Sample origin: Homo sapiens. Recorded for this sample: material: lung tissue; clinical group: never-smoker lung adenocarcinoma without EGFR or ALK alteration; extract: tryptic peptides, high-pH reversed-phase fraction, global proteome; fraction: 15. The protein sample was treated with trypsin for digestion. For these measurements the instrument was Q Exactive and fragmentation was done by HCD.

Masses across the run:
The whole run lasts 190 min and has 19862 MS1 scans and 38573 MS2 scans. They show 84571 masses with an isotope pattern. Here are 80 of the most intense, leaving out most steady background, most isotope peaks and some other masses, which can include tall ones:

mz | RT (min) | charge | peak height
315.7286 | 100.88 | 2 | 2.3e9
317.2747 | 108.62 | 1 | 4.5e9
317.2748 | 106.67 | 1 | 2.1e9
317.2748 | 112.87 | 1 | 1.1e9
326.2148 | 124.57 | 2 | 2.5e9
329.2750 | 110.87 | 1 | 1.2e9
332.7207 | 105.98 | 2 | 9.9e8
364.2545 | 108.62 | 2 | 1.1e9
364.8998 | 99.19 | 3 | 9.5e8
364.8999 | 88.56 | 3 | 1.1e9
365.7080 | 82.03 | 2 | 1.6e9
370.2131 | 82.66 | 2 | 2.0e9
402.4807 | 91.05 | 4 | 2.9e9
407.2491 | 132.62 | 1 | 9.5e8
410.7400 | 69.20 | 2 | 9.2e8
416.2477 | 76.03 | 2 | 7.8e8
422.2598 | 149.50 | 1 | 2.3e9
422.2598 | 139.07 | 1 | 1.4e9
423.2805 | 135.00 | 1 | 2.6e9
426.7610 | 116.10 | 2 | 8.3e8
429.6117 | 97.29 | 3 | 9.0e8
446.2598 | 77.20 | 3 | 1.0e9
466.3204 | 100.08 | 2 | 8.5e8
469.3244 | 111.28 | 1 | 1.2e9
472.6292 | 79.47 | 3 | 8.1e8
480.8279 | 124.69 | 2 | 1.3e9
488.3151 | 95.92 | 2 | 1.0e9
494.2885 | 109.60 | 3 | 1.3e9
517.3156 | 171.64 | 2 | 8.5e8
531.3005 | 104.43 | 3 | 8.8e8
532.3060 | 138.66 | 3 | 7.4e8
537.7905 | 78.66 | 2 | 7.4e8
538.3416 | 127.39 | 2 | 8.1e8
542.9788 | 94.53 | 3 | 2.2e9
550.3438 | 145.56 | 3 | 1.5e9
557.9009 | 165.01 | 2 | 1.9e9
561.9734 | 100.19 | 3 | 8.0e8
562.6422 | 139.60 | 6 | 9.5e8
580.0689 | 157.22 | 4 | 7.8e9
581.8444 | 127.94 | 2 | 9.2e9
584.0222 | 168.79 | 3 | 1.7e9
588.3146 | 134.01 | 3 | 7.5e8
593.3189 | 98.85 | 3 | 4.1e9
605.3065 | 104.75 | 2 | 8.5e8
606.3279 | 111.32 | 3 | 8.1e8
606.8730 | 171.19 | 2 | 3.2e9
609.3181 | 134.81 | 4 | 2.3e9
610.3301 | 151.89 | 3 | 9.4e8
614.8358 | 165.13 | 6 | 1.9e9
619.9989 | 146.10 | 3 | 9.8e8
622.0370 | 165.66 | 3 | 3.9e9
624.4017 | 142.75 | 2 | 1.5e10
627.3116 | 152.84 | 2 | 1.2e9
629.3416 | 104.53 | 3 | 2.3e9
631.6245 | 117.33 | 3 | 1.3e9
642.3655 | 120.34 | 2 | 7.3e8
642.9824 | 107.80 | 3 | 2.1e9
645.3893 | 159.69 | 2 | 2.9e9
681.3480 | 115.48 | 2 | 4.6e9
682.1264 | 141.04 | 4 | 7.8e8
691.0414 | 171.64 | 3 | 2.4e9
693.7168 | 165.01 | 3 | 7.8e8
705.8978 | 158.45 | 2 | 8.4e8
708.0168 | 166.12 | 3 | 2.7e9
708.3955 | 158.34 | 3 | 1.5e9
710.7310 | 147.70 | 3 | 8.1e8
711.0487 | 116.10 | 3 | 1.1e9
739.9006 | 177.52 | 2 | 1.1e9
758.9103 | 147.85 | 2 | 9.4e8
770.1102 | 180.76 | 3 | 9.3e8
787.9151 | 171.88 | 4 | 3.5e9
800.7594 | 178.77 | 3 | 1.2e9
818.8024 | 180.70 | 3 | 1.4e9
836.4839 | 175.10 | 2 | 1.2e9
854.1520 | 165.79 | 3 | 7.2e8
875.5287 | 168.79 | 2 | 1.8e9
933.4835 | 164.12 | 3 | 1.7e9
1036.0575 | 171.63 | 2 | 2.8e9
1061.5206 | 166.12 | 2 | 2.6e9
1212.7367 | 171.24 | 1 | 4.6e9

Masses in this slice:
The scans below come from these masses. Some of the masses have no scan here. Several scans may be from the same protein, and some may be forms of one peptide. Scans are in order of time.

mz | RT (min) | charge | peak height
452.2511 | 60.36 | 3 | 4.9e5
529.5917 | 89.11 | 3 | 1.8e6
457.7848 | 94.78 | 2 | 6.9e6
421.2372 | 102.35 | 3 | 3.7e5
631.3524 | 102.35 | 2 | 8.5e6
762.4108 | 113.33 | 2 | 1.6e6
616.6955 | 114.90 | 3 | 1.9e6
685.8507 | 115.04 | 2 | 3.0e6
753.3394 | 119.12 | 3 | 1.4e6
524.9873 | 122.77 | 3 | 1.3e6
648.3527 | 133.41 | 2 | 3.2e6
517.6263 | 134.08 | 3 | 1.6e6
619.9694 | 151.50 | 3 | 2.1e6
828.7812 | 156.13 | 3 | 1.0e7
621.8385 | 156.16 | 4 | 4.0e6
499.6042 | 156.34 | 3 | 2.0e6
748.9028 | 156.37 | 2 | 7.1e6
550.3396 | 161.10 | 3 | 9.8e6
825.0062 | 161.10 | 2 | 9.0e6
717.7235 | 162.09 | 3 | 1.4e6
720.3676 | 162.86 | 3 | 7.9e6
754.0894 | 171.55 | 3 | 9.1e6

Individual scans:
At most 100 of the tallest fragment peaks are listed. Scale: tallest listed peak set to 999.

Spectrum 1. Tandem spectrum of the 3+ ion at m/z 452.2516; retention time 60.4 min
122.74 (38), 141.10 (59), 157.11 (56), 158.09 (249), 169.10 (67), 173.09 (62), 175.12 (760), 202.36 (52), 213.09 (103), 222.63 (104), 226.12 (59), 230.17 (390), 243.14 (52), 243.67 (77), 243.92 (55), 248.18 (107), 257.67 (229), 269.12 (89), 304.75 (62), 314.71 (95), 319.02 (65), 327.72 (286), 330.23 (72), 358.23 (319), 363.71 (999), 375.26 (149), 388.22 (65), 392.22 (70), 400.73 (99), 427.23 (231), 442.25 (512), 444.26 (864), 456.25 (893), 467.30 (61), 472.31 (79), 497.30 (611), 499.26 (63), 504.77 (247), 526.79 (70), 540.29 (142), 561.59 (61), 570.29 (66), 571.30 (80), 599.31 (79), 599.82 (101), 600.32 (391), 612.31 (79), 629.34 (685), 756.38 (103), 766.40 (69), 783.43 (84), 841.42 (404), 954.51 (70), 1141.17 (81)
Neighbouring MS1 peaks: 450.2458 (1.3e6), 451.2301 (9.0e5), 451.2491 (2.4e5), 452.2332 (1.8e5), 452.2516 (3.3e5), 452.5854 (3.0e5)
Call: (tmt)-QRPDGQPATR
Confidence: very strong, 99%
Source protein: Basement membrane-specific heparan sulfate proteoglycan core protein (HSPG2, P98160)
Matched peaks: {"175.12": "y1 +R", "444.26": "y4 +PAT", "222.63": "y4²⁺", "629.34": "y6 +GQ", "841.42": "y8 +PD", "499.26": "y9²⁺ +R", "358.23": "b1 +(tmt)-Q", "257.67": "b2²⁺ +R", "363.71": "b4²⁺ +PD", "783.43": "b5 +G", "392.22": "b5²⁺", "456.25": "b6²⁺ +Q", "504.77": "b7²⁺ +P", "540.29": "b8²⁺ +A", "157.11": "y1-H2O", "158.09": "y1-NH3", "427.23": "y4-NH3", "612.31": "y6-NH3", "497.30": "b2-NH3", "766.40": "b5-NH3", "330.23": "a1", "141.10": "int PA-CO", "169.10": "int PA", "173.09": "int AT", "213.09": "int PD", "226.12": "int QP", "230.17": "tag ion"}

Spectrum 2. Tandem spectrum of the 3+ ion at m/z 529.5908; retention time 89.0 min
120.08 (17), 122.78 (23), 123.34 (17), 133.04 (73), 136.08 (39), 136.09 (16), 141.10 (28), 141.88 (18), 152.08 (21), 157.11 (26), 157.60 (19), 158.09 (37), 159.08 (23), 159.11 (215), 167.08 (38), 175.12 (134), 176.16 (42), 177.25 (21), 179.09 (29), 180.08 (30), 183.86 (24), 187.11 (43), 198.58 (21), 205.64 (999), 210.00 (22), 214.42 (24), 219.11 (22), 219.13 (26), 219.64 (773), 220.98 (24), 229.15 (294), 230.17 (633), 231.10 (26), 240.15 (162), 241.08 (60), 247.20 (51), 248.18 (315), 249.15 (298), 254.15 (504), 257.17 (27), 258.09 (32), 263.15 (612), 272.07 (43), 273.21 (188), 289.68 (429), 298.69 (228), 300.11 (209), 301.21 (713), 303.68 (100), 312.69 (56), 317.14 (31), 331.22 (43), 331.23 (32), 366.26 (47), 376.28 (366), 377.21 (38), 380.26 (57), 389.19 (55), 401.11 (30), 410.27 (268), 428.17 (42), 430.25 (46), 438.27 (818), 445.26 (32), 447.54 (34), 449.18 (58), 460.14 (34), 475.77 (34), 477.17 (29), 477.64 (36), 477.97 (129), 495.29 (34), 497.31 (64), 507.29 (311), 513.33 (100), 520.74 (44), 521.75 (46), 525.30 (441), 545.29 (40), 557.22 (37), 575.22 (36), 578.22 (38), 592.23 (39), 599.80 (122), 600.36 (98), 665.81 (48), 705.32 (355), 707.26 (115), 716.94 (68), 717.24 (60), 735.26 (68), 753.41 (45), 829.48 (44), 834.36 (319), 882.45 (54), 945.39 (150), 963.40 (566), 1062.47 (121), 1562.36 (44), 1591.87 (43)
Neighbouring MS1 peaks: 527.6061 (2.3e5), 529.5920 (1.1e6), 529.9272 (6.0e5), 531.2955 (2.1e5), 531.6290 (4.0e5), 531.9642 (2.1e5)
Call: (tmt)-AHSVEEC(cam)RC(cam)PI
Confidence: very strong, 99%
Source protein: Basement membrane-specific heparan sulfate proteoglycan core protein (HSPG2, P98160)
Matched peaks: {"229.15": "y2 +PI", "389.19": "y3 +C(cam)", "545.29": "y4 +R", "705.32": "y5 +C(cam)", "834.36": "y6 +E", "963.40": "y7 +E", "1062.47": "y8 +V", "301.21": "b1 +(tmt)-A", "438.27": "b2 +H", "219.64": "b2²⁺", "525.30": "b3 +S", "263.15": "b3²⁺", "312.69": "b4²⁺ +V", "753.41": "b5 +E", "377.21": "b5²⁺", "882.45": "b6 +E", "521.75": "b7²⁺ +C(cam)", "599.80": "b8²⁺ +R", "945.39": "y7-H2O", "507.29": "b3-H2O", "254.15": "b3-H2O²⁺", "303.68": "b4-H2O²⁺", "273.21": "a1", "410.27": "a2", "497.31": "a3", "159.11": "int SV-CO", "187.11": "int SV", "258.09": "int C(cam)P", "317.14": "int C(cam)R", "477.17": "int C(cam)RC(cam)", "575.22": "int EEC(cam)R", "133.04": "imm C(cam)", "230.17": "tag ion"}

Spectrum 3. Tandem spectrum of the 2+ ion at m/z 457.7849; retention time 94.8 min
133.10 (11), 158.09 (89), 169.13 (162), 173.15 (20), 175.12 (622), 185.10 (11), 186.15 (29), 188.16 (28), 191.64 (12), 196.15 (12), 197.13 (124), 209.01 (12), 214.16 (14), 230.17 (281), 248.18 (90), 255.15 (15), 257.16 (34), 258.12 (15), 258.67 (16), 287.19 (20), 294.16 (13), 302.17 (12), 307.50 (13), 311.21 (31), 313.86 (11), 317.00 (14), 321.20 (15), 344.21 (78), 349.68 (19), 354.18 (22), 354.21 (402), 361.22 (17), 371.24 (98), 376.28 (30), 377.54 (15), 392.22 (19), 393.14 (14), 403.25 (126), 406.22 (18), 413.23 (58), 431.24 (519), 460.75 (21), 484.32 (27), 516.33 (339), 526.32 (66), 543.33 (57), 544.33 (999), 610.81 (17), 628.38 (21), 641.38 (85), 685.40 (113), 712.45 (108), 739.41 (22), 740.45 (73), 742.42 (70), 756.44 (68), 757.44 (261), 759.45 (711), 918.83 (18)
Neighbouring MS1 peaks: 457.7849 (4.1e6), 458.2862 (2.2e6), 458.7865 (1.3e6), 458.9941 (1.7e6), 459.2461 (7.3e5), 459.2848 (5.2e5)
Call: (tmt)-GGSLPVR
Confidence: very strong, 98%
Source protein: Basement membrane-specific heparan sulfate proteoglycan core protein (HSPG2, P98160)
Matched peaks: {"175.12": "y1 +R", "371.24": "y3 +PV", "484.32": "y4 +L", "628.38": "y6 +GS", "287.19": "b1 +(tmt)-G", "344.21": "b2 +G", "431.24": "b3 +S", "544.33": "b4 +L", "641.38": "b5 +P", "740.45": "b6 +V", "158.09": "y1-NH3", "257.16": "y2-NH3", "354.21": "y3-NH3", "413.23": "b3-H2O", "526.32": "b4-H2O", "403.25": "a3", "516.33": "a4", "712.45": "a6", "169.13": "int PV-CO", "197.13": "int PV", "230.17": "tag ion"}

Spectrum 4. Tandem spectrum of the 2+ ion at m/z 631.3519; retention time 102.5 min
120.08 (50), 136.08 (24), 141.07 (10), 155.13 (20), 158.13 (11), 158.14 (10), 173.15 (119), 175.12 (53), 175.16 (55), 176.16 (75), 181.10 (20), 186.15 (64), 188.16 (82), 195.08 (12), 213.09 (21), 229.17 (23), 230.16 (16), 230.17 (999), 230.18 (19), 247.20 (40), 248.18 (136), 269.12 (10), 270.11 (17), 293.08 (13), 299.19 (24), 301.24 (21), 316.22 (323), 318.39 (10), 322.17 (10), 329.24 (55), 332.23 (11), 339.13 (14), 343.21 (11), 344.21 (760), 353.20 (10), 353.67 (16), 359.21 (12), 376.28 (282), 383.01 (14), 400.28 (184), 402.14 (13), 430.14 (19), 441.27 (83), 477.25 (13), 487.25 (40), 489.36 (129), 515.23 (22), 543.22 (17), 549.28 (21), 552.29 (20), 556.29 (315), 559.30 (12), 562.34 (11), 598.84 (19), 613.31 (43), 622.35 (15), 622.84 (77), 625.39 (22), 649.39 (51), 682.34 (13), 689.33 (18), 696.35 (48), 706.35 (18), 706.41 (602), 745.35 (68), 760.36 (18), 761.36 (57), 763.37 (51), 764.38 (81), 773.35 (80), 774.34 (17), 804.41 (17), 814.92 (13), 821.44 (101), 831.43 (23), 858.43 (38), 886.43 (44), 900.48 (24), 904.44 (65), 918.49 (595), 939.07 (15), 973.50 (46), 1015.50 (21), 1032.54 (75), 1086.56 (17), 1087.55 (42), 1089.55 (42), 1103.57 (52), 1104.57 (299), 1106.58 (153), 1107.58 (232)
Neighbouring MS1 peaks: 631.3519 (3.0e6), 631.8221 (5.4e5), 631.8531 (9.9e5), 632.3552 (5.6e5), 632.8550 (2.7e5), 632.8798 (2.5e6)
Call: (tmt)-NPDGC(cam)LK(tmt)
Confidence: very strong, 99%
Source protein: Basement membrane-specific heparan sulfate proteoglycan core protein (HSPG2, P98160)
Matched peaks: {"376.28": "y1 +K(tmt)", "489.36": "y2 +L", "649.39": "y3 +C(cam)", "706.41": "y4 +G", "821.44": "y5 +D", "918.49": "y6 +P", "344.21": "b1 +(tmt)-N", "441.27": "b2 +P", "556.29": "b3 +D", "613.31": "b4 +G", "773.35": "b5 +C(cam)", "886.43": "b6 +L", "804.41": "y5-NH3", "900.48": "y6-H2O", "316.22": "a1", "745.35": "a5", "858.43": "a6", "622.35": "p-H2O²⁺", "622.84": "p-NH3²⁺", "213.09": "int PD", "270.11": "int PDG", "430.14": "int PDGC(cam)", "543.22": "int PDGC(cam)L", "230.17": "tag ion"}

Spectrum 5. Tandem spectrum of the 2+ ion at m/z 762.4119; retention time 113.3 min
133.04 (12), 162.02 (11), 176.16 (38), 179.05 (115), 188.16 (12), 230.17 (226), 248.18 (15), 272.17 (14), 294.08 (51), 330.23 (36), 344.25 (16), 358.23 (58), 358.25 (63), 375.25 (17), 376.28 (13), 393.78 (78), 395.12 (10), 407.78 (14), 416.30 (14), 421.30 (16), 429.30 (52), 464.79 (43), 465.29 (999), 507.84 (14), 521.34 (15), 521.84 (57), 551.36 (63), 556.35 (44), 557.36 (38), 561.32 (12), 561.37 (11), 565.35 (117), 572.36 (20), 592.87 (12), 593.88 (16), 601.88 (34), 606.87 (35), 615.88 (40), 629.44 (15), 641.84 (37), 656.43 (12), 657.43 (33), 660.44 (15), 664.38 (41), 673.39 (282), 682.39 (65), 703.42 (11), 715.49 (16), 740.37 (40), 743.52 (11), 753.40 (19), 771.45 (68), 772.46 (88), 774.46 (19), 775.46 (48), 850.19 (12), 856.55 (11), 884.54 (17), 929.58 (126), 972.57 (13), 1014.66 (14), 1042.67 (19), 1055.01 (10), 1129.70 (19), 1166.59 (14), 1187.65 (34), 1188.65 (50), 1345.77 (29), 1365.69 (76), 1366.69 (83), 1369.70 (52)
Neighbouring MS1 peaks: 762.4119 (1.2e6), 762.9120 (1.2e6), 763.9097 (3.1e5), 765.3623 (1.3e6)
Call: (tmt)-QK(tmt)VDLSTDC(cam)
Confidence: strong, 90%
Source protein: Integrin beta-6 (ITGB6, P18564)
Matched peaks: {"179.05": "y1 +C(cam)", "294.08": "y2 +D", "395.12": "y3 +T", "1166.59": "y8", "358.23": "b1 +(tmt)-Q", "715.49": "b2 +K(tmt)", "929.58": "b4 +VD", "465.29": "b4²⁺", "1042.67": "b5 +L", "521.84": "b5²⁺", "1129.70": "b6 +S", "565.35": "b6²⁺", "615.88": "b7²⁺ +T", "1345.77": "b8 +D", "673.39": "b8²⁺", "556.35": "b6-H2O²⁺", "606.87": "b7-H2O²⁺", "664.38": "b8-H2O²⁺", "330.23": "a1", "753.40": "p-H2O²⁺", "572.36": "int K(tmt)VD", "133.04": "imm C(cam)", "230.17": "tag ion"}

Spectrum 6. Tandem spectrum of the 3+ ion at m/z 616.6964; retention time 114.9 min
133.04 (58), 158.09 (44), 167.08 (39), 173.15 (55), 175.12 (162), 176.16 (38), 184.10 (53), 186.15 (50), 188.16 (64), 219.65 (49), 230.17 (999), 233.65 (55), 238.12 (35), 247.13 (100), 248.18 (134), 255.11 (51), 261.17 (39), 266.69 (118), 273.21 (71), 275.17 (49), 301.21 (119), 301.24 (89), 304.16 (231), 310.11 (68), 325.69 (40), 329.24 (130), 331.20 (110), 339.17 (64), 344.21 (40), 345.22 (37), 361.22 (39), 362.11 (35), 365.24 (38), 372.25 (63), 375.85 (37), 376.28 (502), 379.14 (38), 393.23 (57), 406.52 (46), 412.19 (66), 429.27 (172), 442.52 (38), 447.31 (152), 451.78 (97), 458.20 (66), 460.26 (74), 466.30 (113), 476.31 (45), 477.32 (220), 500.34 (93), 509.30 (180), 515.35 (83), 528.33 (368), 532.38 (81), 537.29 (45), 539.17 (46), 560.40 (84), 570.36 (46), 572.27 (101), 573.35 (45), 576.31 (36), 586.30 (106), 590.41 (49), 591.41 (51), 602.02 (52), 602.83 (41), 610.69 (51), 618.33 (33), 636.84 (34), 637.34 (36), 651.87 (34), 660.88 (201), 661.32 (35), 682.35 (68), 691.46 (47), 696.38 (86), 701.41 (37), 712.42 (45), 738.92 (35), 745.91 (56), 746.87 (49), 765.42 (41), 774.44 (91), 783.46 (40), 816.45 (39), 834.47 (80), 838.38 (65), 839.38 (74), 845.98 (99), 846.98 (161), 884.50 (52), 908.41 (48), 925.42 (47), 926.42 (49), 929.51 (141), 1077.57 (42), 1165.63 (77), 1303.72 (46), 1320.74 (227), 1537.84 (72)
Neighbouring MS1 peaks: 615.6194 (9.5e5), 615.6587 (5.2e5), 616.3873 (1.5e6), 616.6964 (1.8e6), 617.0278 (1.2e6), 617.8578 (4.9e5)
Call: (tmt)-AAGVPSATITW(diox)RK(tmt)
Confidence: strong, 85%
Alternative assignments: none of these [very weak, 15%]
Source protein: Basement membrane-specific heparan sulfate proteoglycan core protein (HSPG2, P98160)
Matched peaks: {"376.28": "y1 +K(tmt)", "532.38": "y2 +R", "266.69": "y2²⁺", "1320.74": "y9", "660.88": "y9²⁺", "738.92": "y11²⁺ +GV", "774.44": "y12²⁺ +A", "301.21": "b1 +(tmt)-A", "372.25": "b2 +A", "429.27": "b3 +G", "528.33": "b4 +V", "712.42": "b6 +PS", "783.46": "b7 +A", "884.50": "b8 +T", "515.35": "y2-NH3", "834.47": "y4-NH3", "1303.72": "y9-NH3", "651.87": "y9-H2O²⁺", "701.41": "y10-H2O²⁺", "273.21": "a1", "500.34": "a4", "610.69": "p-H2O³⁺", "230.17": "tag ion"}

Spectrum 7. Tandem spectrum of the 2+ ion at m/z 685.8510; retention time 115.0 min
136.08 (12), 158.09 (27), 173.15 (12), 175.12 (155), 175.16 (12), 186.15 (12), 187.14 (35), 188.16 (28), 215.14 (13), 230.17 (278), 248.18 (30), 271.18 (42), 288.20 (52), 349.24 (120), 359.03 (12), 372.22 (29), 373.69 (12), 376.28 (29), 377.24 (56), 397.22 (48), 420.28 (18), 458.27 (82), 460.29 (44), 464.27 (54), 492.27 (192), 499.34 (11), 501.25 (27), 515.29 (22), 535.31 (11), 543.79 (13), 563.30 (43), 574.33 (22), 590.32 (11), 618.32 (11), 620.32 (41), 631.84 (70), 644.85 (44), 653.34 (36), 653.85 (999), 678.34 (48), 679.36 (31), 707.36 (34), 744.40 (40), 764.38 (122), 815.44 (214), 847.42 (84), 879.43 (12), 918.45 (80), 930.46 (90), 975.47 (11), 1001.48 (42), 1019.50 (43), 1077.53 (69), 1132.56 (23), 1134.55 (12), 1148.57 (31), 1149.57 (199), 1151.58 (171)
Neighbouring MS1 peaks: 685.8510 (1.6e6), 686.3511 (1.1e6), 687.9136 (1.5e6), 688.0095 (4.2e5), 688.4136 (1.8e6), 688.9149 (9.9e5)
Call: (tmt)-FDAGSGM(ox)ATIR
Confidence: very strong, 99%
Source protein: Basement membrane-specific heparan sulfate proteoglycan core protein (HSPG2, P98160)
Matched peaks: {"175.12": "y1 +R", "288.20": "y2 +I", "460.29": "y4 +AT", "879.43": "y9", "377.24": "b1 +(tmt)-F", "492.27": "b2 +D", "563.30": "b3 +A", "620.32": "b4 +G", "707.36": "b5 +S", "764.38": "b6 +G", "158.09": "y1-NH3", "271.18": "y2-NH3", "372.22": "y3-NH3", "744.40": "y8-CH4SO", "815.44": "y9-CH4SO", "930.46": "y10-CH4SO", "847.42": "b7-CH4SO", "918.45": "b8-CH4SO", "1019.50": "b9-CH4SO", "349.24": "a1", "464.27": "a2", "535.31": "a3", "679.36": "a5", "653.85": "p-CH4SO²⁺", "230.17": "tag ion"}

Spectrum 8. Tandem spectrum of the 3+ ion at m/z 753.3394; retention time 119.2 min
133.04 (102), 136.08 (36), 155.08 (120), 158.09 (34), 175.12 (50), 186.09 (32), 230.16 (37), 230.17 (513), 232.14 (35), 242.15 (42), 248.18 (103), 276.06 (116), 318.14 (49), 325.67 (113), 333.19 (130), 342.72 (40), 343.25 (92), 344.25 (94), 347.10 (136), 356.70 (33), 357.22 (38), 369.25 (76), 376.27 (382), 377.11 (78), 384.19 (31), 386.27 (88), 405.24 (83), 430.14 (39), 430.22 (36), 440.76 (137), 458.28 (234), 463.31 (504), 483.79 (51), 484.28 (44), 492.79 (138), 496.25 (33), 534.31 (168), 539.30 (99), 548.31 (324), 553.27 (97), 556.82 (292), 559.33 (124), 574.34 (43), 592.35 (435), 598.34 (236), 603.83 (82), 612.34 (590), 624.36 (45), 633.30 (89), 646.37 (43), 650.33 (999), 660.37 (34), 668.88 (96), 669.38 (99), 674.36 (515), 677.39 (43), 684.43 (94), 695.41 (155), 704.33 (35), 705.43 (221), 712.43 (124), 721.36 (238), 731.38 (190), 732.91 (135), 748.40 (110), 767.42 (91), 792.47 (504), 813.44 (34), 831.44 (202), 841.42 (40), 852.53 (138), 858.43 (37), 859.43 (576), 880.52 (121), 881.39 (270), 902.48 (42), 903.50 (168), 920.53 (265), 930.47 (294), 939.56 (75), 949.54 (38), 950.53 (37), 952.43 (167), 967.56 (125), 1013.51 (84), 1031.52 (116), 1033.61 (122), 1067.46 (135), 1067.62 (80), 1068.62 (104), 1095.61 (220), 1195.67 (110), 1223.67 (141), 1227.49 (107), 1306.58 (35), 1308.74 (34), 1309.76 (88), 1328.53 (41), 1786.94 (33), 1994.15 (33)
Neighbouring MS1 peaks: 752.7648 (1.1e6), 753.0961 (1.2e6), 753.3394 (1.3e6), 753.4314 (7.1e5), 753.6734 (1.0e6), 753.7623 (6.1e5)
Call: (tmt)-LDTDGQATC(cam)DAC(cam)APGYTGR
Confidence: very strong, 99%
Source protein: Basement membrane-specific heparan sulfate proteoglycan core protein (HSPG2, P98160)
Matched peaks: {"175.12": "y1 +R", "232.14": "y2 +G", "333.19": "y3 +T", "496.25": "y4 +Y", "553.27": "y5 +G", "650.33": "y6 +P", "325.67": "y6²⁺", "721.36": "y7 +A", "881.39": "y8 +C(cam)", "952.43": "y9 +A", "1067.46": "y10 +D", "1227.49": "y11 +C(cam)", "1328.53": "y12 +T", "343.25": "b1 +(tmt)-L", "458.28": "b2 +D", "559.33": "b3 +T", "674.36": "b4 +D", "731.38": "b5 +G", "859.43": "b6 +Q", "930.47": "b7 +A", "1031.52": "b8 +T", "1306.58": "b10 +C(cam)D", "158.09": "y1-NH3", "633.30": "y6-NH3", "704.33": "y7-NH3", "841.42": "b6-H2O", "1013.51": "b8-H2O", "831.44": "a6", "902.48": "a7", "318.14": "int PGY", "347.10": "int C(cam)DA", "377.11": "int TC(cam)D", "133.04": "imm C(cam)", "136.08": "imm Y", "230.17": "tag ion"}

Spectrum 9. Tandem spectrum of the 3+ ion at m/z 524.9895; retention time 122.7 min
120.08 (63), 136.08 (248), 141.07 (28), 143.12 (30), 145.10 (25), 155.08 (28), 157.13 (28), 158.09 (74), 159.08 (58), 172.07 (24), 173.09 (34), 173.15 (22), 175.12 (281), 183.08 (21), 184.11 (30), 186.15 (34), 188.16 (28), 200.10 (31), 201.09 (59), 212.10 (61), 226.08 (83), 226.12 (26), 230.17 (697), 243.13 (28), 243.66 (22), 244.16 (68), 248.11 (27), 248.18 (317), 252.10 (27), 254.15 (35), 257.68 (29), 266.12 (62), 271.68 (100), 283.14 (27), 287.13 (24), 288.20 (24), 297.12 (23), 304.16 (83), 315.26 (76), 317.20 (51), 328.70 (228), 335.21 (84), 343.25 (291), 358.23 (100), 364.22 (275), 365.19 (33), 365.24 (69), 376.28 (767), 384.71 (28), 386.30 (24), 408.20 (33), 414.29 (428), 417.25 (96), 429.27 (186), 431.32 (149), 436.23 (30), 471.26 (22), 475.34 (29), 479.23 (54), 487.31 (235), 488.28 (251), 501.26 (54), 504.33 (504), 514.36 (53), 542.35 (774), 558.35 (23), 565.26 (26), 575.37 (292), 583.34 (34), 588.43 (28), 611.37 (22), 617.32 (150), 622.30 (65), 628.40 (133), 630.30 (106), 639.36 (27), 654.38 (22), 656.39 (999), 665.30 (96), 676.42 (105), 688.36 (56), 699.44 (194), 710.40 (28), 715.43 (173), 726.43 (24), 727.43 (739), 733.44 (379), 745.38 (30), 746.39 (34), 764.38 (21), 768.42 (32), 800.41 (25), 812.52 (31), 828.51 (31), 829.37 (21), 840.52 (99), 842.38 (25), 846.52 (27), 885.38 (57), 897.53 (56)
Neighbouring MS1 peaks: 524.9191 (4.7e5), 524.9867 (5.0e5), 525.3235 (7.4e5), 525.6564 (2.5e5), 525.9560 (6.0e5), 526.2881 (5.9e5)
Call: (tmt)-LAQNALGTAQK(tmt)
Confidence: very strong, 99%
Source protein: Basement membrane-specific heparan sulfate proteoglycan core protein (HSPG2, P98160)
Matched peaks: {"376.28": "y1 +K(tmt)", "504.33": "y2 +Q", "575.37": "y3 +A", "676.42": "y4 +T", "733.44": "y5 +G", "846.52": "y6 +L", "343.25": "b1 +(tmt)-L", "414.29": "b2 +A", "542.35": "b3 +Q", "656.39": "b4 +N", "727.43": "b5 +A", "840.52": "b6 +L", "897.53": "b7 +G", "487.31": "y2-NH3", "244.16": "y2-NH3²⁺", "558.35": "y3-NH3", "715.43": "y5-H2O", "828.51": "y6-H2O", "639.36": "b4-NH3", "710.40": "b5-NH3", "315.26": "a1", "386.30": "a2", "514.36": "a3", "628.40": "a4", "699.44": "a5", "812.52": "a6", "141.07": "int GT-H2O", "145.10": "int TA-CO", "155.08": "int TA-H2O", "159.08": "int GT", "173.09": "int TA", "200.10": "int AQ", "230.17": "tag ion"}

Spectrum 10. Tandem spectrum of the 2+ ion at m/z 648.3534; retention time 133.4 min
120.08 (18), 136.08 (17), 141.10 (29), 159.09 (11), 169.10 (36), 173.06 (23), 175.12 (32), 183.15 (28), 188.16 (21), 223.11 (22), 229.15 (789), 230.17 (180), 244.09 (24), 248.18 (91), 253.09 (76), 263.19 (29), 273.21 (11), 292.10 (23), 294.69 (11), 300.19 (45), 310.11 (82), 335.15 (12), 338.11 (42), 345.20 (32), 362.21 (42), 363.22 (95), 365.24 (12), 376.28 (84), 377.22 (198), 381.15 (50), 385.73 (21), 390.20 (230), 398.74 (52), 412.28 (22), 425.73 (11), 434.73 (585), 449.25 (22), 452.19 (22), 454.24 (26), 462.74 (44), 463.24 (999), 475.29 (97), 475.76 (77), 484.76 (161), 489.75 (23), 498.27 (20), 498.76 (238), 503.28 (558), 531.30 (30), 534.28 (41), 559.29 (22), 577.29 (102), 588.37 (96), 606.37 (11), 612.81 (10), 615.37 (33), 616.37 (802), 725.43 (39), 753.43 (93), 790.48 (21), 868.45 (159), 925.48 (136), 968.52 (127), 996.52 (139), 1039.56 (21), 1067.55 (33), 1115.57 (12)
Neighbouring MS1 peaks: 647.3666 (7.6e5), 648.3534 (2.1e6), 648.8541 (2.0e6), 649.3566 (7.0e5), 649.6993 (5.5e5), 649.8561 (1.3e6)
Call: (tmt)-C(cam)LIHDGAAPI
Confidence: very strong, 99%
Source protein: Basement membrane-specific heparan sulfate proteoglycan core protein (HSPG2, P98160)
Matched peaks: {"229.15": "y2 +PI", "300.19": "y3 +A", "390.20": "b1 +(tmt)-C(cam)", "503.28": "b2 +L", "616.37": "b3 +I", "753.43": "b4 +H", "868.45": "b5 +D", "434.73": "b5²⁺", "925.48": "b6 +G", "463.24": "b6²⁺", "996.52": "b7 +A", "498.76": "b7²⁺", "1067.55": "b8 +A", "534.28": "b8²⁺", "425.73": "b5-H2O²⁺", "454.24": "b6-H2O²⁺", "489.75": "b7-H2O²⁺", "362.21": "a1", "475.29": "a2", "588.37": "a3", "725.43": "a4", "968.52": "a7", "1039.56": "a8", "141.10": "int AP-CO", "169.10": "int AP", "173.06": "int DG", "244.09": "int DGA", "253.09": "int HD", "310.11": "int HDG", "381.15": "int HDGA", "230.17": "tag ion"}

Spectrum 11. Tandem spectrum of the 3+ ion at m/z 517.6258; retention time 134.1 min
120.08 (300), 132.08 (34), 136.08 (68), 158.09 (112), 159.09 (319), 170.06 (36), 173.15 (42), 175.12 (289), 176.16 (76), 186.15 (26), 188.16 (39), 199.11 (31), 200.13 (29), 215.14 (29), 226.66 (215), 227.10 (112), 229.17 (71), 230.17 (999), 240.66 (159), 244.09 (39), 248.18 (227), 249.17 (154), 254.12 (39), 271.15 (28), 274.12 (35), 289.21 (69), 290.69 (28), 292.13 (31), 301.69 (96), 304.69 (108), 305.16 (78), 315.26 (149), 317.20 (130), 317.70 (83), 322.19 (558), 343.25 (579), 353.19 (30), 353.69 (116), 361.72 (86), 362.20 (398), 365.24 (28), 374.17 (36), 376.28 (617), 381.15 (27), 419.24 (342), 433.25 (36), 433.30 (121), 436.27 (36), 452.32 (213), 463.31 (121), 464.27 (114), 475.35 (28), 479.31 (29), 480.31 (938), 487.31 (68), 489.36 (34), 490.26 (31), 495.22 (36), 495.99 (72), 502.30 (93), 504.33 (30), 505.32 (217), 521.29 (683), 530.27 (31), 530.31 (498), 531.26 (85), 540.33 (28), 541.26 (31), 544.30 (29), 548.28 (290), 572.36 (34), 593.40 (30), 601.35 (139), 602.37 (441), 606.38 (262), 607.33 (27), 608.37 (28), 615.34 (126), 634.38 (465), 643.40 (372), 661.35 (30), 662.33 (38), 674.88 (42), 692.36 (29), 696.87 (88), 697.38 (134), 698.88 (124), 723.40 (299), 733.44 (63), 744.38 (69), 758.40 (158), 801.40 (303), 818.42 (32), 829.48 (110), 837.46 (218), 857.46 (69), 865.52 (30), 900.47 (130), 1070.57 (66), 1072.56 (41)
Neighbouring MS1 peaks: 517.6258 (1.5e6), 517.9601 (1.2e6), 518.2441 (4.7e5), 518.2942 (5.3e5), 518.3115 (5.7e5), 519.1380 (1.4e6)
Call: (tmt)-SFGLVGGRPEFR
Confidence: very strong, 99%
Source protein: Basement membrane-specific heparan sulfate proteoglycan core protein (HSPG2, P98160)
Matched peaks: {"175.12": "y1 +R", "322.19": "y2 +F", "548.28": "y4 +PE", "818.42": "y7 +GGR", "544.30": "y10²⁺ +GLV", "317.20": "b1 +(tmt)-S", "464.27": "b2 +F", "521.29": "b3 +G", "634.38": "b4 +L", "733.44": "b5 +V", "502.30": "b8²⁺ +GGR", "615.34": "b10²⁺ +PE", "158.09": "y1-NH3", "305.16": "y2-NH3", "530.27": "y4-H2O", "531.26": "y4-NH3", "744.38": "y6-NH3", "801.40": "y7-NH3", "900.47": "y8-NH3", "1070.57": "y10-NH3", "829.48": "b7-H2O", "289.21": "a1", "436.27": "a2", "606.38": "a4", "271.15": "int GGR", "374.17": "int PEF", "120.08": "imm F", "230.17": "tag ion"}

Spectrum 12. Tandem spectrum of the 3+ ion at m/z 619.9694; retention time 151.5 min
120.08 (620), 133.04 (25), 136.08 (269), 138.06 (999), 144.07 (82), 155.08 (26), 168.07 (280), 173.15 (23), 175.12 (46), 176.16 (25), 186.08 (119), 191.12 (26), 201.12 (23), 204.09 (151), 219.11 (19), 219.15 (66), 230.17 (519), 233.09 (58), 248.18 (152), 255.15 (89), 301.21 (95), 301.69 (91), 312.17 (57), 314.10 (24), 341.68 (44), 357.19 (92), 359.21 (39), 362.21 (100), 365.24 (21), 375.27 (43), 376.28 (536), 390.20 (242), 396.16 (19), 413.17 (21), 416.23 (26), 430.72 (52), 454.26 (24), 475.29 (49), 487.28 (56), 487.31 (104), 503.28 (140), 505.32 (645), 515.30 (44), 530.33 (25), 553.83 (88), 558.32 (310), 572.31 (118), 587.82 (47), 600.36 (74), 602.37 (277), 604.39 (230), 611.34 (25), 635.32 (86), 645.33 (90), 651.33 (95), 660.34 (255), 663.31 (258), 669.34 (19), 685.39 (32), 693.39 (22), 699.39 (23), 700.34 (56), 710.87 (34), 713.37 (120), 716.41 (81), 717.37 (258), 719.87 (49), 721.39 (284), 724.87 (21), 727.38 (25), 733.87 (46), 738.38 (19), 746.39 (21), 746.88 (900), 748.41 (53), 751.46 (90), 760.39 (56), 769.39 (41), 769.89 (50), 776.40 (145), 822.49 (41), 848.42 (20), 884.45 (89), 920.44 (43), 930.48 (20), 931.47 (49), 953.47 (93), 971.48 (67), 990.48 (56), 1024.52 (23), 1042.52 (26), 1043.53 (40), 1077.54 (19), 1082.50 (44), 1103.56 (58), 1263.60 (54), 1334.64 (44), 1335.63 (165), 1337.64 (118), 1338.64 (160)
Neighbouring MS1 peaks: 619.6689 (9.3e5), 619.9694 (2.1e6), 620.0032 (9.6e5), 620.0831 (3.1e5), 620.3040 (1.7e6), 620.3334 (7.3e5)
Call: (tmt)-C(cam)LC(cam)LPGFS(O-HexNAc1Hex1)GPR
Confidence: strong, 90%
Source protein: Basement membrane-specific heparan sulfate proteoglycan core protein (HSPG2, P98160)
Matched peaks: {"175.12": "y1 +R", "416.23": "y4 +SGP", "717.37": "y7 +PGF", "990.48": "y9 +C(cam)L", "1103.56": "y10 +L", "390.20": "b1 +(tmt)-C(cam)", "503.28": "b2 +L", "663.31": "b3 +C(cam)", "776.40": "b4 +L", "930.48": "b6 +PG", "1077.54": "b7 +F", "255.15": "y2-NH3", "312.17": "y3-NH3", "700.34": "y7-NH3", "362.21": "a1", "475.29": "a2", "635.32": "a3", "748.41": "a4", "138.06": "ox HexNAc fragment", "144.07": "ox HexNAc fragment", "168.07": "ox HexNAc-2H2O", "186.08": "ox HexNAc-H2O", "204.09": "ox HexNAc", "746.88": "Y0²⁺", "848.42": "Y1²⁺", "155.08": "int PG", "120.08": "imm F", "133.04": "imm C(cam)", "230.17": "tag ion"}

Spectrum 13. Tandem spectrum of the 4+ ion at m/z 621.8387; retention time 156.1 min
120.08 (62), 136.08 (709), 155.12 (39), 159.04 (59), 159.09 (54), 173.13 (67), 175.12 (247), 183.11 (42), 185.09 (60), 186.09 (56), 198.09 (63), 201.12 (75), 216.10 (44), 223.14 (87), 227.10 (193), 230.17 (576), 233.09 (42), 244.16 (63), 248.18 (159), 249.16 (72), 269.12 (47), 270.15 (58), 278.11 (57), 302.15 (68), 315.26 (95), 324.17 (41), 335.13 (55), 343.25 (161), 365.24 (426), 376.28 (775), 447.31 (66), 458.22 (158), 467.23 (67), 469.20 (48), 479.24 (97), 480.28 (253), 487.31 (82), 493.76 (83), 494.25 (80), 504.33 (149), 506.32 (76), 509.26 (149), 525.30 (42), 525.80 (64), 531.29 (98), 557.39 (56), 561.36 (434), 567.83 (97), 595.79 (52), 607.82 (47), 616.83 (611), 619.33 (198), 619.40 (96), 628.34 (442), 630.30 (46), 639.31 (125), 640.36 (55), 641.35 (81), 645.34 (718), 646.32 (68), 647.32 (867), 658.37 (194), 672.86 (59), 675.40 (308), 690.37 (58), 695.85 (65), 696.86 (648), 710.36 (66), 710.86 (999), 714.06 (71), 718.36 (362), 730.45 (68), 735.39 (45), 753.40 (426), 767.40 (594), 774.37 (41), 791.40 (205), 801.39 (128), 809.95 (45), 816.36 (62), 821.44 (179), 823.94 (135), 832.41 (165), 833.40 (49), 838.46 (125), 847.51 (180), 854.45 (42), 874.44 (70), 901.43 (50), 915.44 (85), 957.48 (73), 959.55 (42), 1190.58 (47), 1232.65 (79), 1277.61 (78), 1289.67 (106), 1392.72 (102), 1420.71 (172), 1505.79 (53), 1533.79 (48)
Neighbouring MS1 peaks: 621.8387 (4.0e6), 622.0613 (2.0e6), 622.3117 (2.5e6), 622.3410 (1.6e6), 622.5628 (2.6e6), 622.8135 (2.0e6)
Call: (tmt)-ITFRPDSADGMLLYNGQK(tmt)
Confidence: very strong, 99%
Source protein: Basement membrane-specific heparan sulfate proteoglycan core protein (HSPG2, P98160)
Matched peaks: {"376.28": "y1 +K(tmt)", "504.33": "y2 +Q", "561.36": "y3 +G", "675.40": "y4 +N", "838.46": "y5 +Y", "343.25": "b1 +(tmt)-I", "959.55": "b6", "480.28": "b6²⁺", "1232.65": "b9 +SAD", "616.83": "b9²⁺", "1289.67": "b10 +G", "645.34": "b10²⁺", "1420.71": "b11 +M", "710.86": "b11²⁺", "1533.79": "b12 +L", "767.40": "b12²⁺", "823.94": "b13²⁺ +L", "487.31": "y2-NH3", "244.16": "y2-NH3²⁺", "658.37": "y4-NH3", "821.44": "y5-NH3", "730.45": "b4-NH3", "365.24": "b4-H2O²⁺", "607.82": "b9-H2O²⁺", "315.26": "a1", "1392.72": "a11", "1505.79": "a12", "186.09": "int GQ", "278.11": "int YN", "335.13": "int YNG", "120.08": "imm F", "136.08": "imm Y", "230.17": "tag ion"}

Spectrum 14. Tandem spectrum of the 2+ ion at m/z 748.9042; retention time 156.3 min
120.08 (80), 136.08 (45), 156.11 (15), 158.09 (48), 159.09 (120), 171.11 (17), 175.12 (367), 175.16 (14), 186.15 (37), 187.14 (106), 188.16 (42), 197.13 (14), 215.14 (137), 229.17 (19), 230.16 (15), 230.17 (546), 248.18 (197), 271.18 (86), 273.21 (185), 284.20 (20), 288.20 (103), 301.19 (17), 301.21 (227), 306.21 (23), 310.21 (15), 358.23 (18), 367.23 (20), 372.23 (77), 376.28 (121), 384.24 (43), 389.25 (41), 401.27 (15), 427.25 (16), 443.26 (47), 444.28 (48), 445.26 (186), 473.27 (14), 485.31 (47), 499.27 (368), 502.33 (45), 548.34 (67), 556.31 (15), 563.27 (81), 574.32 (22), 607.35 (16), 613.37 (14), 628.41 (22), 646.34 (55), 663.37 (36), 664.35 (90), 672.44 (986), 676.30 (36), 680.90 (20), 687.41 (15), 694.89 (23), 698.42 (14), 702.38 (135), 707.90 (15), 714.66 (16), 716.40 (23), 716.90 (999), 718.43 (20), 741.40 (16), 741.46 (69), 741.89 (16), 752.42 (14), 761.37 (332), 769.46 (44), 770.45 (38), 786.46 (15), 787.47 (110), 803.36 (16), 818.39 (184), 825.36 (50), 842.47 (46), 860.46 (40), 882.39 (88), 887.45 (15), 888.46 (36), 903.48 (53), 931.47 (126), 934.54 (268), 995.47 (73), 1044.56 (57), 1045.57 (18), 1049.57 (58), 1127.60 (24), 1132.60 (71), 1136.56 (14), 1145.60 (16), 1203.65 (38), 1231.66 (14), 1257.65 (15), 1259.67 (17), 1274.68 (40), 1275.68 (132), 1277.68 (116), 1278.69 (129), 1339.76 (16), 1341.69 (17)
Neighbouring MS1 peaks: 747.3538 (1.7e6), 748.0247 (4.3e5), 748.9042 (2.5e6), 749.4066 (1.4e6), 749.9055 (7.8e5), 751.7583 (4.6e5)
Call: (tmt)-AM(ox)DFN(deam)GILTIR
Confidence: very strong, 99%
Source protein: Basement membrane-specific heparan sulfate proteoglycan core protein (HSPG2, P98160)
Matched peaks: {"175.12": "y1 +R", "288.20": "y2 +I", "389.25": "y3 +T", "502.33": "y4 +L", "672.44": "y6 +GI", "787.47": "y7 +N(deam)", "934.54": "y8 +F", "1049.57": "y9 +D", "301.21": "b1 +(tmt)-A", "563.27": "b3 +M(ox)D", "825.36": "b5 +FN(deam)", "882.39": "b6 +G", "995.47": "b7 +I", "158.09": "y1-NH3", "271.18": "y2-NH3", "372.23": "y3-NH3", "485.31": "y4-NH3", "769.46": "y7-H2O", "770.45": "y7-NH3", "1132.60": "y10-CH4SO", "384.24": "b2-CH4SO", "499.27": "b3-CH4SO", "646.34": "b4-CH4SO", "761.37": "b5-CH4SO", "818.39": "b6-CH4SO", "931.47": "b7-CH4SO", "1044.56": "b8-CH4SO", "1145.60": "b9-CH4SO", "273.21": "a1", "716.90": "p-CH4SO²⁺", "284.20": "int GIL", "120.08": "imm F", "230.17": "tag ion"}

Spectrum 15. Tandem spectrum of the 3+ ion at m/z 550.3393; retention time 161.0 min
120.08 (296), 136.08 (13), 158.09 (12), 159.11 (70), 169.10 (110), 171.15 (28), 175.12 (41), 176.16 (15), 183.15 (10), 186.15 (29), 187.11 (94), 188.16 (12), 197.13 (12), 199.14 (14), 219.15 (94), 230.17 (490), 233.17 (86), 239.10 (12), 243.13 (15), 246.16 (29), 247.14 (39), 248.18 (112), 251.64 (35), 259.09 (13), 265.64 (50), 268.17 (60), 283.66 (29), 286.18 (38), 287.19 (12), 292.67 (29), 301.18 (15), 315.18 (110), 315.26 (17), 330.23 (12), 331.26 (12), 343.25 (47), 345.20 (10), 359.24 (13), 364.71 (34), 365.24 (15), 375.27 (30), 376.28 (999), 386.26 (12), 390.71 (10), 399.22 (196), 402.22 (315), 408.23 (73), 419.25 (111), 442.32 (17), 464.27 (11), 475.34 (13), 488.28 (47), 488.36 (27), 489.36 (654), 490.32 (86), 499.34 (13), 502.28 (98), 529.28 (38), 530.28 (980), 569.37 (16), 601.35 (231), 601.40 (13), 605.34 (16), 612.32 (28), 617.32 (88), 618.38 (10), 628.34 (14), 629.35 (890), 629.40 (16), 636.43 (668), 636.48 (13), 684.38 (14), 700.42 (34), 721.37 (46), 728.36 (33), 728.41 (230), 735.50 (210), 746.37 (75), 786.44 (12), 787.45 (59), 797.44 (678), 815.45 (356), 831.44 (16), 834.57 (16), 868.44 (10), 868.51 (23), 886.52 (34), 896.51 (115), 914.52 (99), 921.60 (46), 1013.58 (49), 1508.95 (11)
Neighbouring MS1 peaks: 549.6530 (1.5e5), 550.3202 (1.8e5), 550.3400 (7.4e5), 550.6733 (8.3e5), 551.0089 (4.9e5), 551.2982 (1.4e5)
Call: (tmt)-GDQVVSVVFIK(tmt)
Confidence: very strong, 99%
Source protein: Basement membrane-specific heparan sulfate proteoglycan core protein (HSPG2, P98160)
Matched peaks: {"376.28": "y1 +K(tmt)", "489.36": "y2 +I", "636.43": "y3 +F", "735.50": "y4 +V", "834.57": "y5 +V", "921.60": "y6 +S", "287.19": "b1 +(tmt)-G", "402.22": "b2 +D", "530.28": "b3 +Q", "629.35": "b4 +V", "728.41": "b5 +V", "815.45": "b6 +S", "914.52": "b7 +V", "1013.58": "b8 +V", "612.32": "b4-NH3", "797.44": "b6-H2O", "896.51": "b7-H2O", "502.28": "a3", "601.35": "a4", "700.42": "a5", "787.45": "a6", "886.52": "a7", "159.11": "int VS-CO", "169.10": "int VS-H2O", "171.15": "int VV-CO", "187.11": "int VS", "199.14": "int VV", "219.15": "int VF-CO", "247.14": "int VF", "268.17": "int VVS-H2O", "286.18": "int VVS", "120.08": "imm F", "230.17": "tag ion"}

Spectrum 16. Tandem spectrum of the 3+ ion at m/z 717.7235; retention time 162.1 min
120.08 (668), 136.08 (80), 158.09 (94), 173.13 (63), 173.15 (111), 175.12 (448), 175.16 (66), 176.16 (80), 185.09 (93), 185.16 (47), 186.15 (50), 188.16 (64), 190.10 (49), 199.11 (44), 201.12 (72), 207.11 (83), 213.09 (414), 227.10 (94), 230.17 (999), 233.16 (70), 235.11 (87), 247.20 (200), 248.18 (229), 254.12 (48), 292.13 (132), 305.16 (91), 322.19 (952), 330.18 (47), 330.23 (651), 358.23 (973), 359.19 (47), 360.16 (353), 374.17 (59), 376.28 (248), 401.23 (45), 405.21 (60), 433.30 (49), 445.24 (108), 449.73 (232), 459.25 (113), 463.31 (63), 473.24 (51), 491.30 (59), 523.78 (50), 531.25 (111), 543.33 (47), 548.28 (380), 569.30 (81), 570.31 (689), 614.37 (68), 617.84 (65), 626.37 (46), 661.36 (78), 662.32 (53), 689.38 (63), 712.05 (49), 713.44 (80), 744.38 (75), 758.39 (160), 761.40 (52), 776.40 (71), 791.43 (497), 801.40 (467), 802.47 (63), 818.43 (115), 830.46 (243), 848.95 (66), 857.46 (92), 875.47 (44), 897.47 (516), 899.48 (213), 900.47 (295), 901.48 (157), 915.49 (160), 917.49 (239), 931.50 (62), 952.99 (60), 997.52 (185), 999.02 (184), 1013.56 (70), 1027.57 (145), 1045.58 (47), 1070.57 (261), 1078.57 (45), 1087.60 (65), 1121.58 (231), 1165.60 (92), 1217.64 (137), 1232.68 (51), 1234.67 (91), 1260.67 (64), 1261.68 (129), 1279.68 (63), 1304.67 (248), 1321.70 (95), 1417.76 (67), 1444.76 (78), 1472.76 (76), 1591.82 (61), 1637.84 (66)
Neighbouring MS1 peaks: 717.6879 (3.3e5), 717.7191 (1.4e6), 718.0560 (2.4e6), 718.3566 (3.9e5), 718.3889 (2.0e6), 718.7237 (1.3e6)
Compared with scan 11, the neutral mass is about 600.29 Da heavier. Shared peaks include that scan's y1, y2, y4 and y7. Moved by the same mass, divided by the ion's charge: that scan's b1 to 917.49 (b6 here), b3 to 1121.58 (b8 here), b4 to 1234.67 (b9 here), b10²⁺ to 915.49 (b15²⁺ here).
Call: (tmt)-QPDFISFGLVGGRPEFR
Confidence: very strong, 99%
Source protein: Basement membrane-specific heparan sulfate proteoglycan core protein (HSPG2, P98160)
Matched peaks: {"175.12": "y1 +R", "322.19": "y2 +F", "548.28": "y4 +PE", "761.40": "y6 +GR", "818.43": "y7 +G", "459.25": "y8²⁺ +V", "1087.60": "y10 +GL", "617.84": "y11²⁺ +F", "1321.70": "y12 +S", "661.36": "y12²⁺", "791.43": "y14²⁺ +FI", "848.95": "y15²⁺ +D", "897.47": "y16²⁺ +P", "358.23": "b1 +(tmt)-Q", "570.31": "b3 +PD", "830.46": "b5 +FI", "917.49": "b6 +S", "1121.58": "b8 +FG", "1234.67": "b9 +L", "915.49": "b15²⁺", "158.09": "y1-NH3", "305.16": "y2-NH3", "531.25": "y4-NH3", "744.38": "y6-NH3", "801.40": "y7-NH3", "1013.56": "y9-NH3", "1070.57": "y10-NH3", "1304.67": "y12-NH3", "1417.76": "y13-NH3", "899.48": "b6-H2O", "900.47": "b6-NH3", "1217.64": "b9-NH3", "330.23": "a1", "802.47": "a5", "712.05": "p-NH3³⁺", "173.13": "int IS-CO", "185.09": "int PD-CO", "199.11": "int PE-CO", "201.12": "int IS", "207.11": "int SF-CO", "213.09": "int PD", "227.10": "int PE", "235.11": "int SF", "292.13": "int SFG", "360.16": "int PDF", "374.17": "int PEF", "405.21": "int ISFG", "473.24": "int PDFI", "120.08": "imm F", "230.17": "tag ion"}

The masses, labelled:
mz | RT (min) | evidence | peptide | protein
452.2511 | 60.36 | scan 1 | (tmt)-QRPDGQPATR | HSPG2
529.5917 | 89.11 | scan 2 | (tmt)-AHSVEEC(cam)RC(cam)PI | HSPG2
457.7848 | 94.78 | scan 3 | (tmt)-GGSLPVR | HSPG2
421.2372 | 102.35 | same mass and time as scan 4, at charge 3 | (tmt)-NPDGC(cam)LK(tmt) | HSPG2
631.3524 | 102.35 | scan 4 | (tmt)-NPDGC(cam)LK(tmt) | HSPG2
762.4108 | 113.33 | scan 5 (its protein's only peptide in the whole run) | (tmt)-QK(tmt)VDLSTDC(cam) | ITGB6 (rests on one peptide)
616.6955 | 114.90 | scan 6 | (tmt)-AAGVPSATITW(diox)RK(tmt) | HSPG2
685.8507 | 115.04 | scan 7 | (tmt)-FDAGSGM(ox)ATIR | HSPG2
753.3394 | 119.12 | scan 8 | (tmt)-LDTDGQATC(cam)DAC(cam)APGYTGR | HSPG2
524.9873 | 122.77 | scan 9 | (tmt)-LAQNALGTAQK(tmt) | HSPG2
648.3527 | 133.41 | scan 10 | (tmt)-C(cam)LIHDGAAPI | HSPG2
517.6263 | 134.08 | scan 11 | (tmt)-SFGLVGGRPEFR | HSPG2
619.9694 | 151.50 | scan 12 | (tmt)-C(cam)LC(cam)LPGFS(O-HexNAc1Hex1)GPR | HSPG2
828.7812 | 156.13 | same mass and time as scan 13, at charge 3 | (tmt)-ITFRPDSADGMLLYNGQK(tmt) | HSPG2
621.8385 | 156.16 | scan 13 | (tmt)-ITFRPDSADGMLLYNGQK(tmt) | HSPG2
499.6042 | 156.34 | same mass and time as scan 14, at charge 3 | (tmt)-AM(ox)DFN(deam)GILTIR | HSPG2
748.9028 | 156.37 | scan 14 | (tmt)-AM(ox)DFN(deam)GILTIR | HSPG2
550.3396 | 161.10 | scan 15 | (tmt)-GDQVVSVVFIK(tmt) | HSPG2
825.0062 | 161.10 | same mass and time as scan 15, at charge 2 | (tmt)-GDQVVSVVFIK(tmt) | HSPG2
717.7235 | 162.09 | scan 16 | (tmt)-QPDFISFGLVGGRPEFR | HSPG2
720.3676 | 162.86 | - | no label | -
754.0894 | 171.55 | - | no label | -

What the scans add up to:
- Scans 1, 2, 3, 4, 6, 7, 8, 9, 10, 11, 12, 13, 14, 15 and 16: 15 peptides of Basement membrane-specific heparan sulfate proteoglycan core protein (HSPG2, P98160). These scans cover residues 128-138, 725-735, 831-849, 917-923, 1065-1074, 1818-1828, 1979-1991, 2378-2384, 3043-3052, 3186-3196, 3690-3707, 3720-3747 and 4164-4174 of its 4391 residues.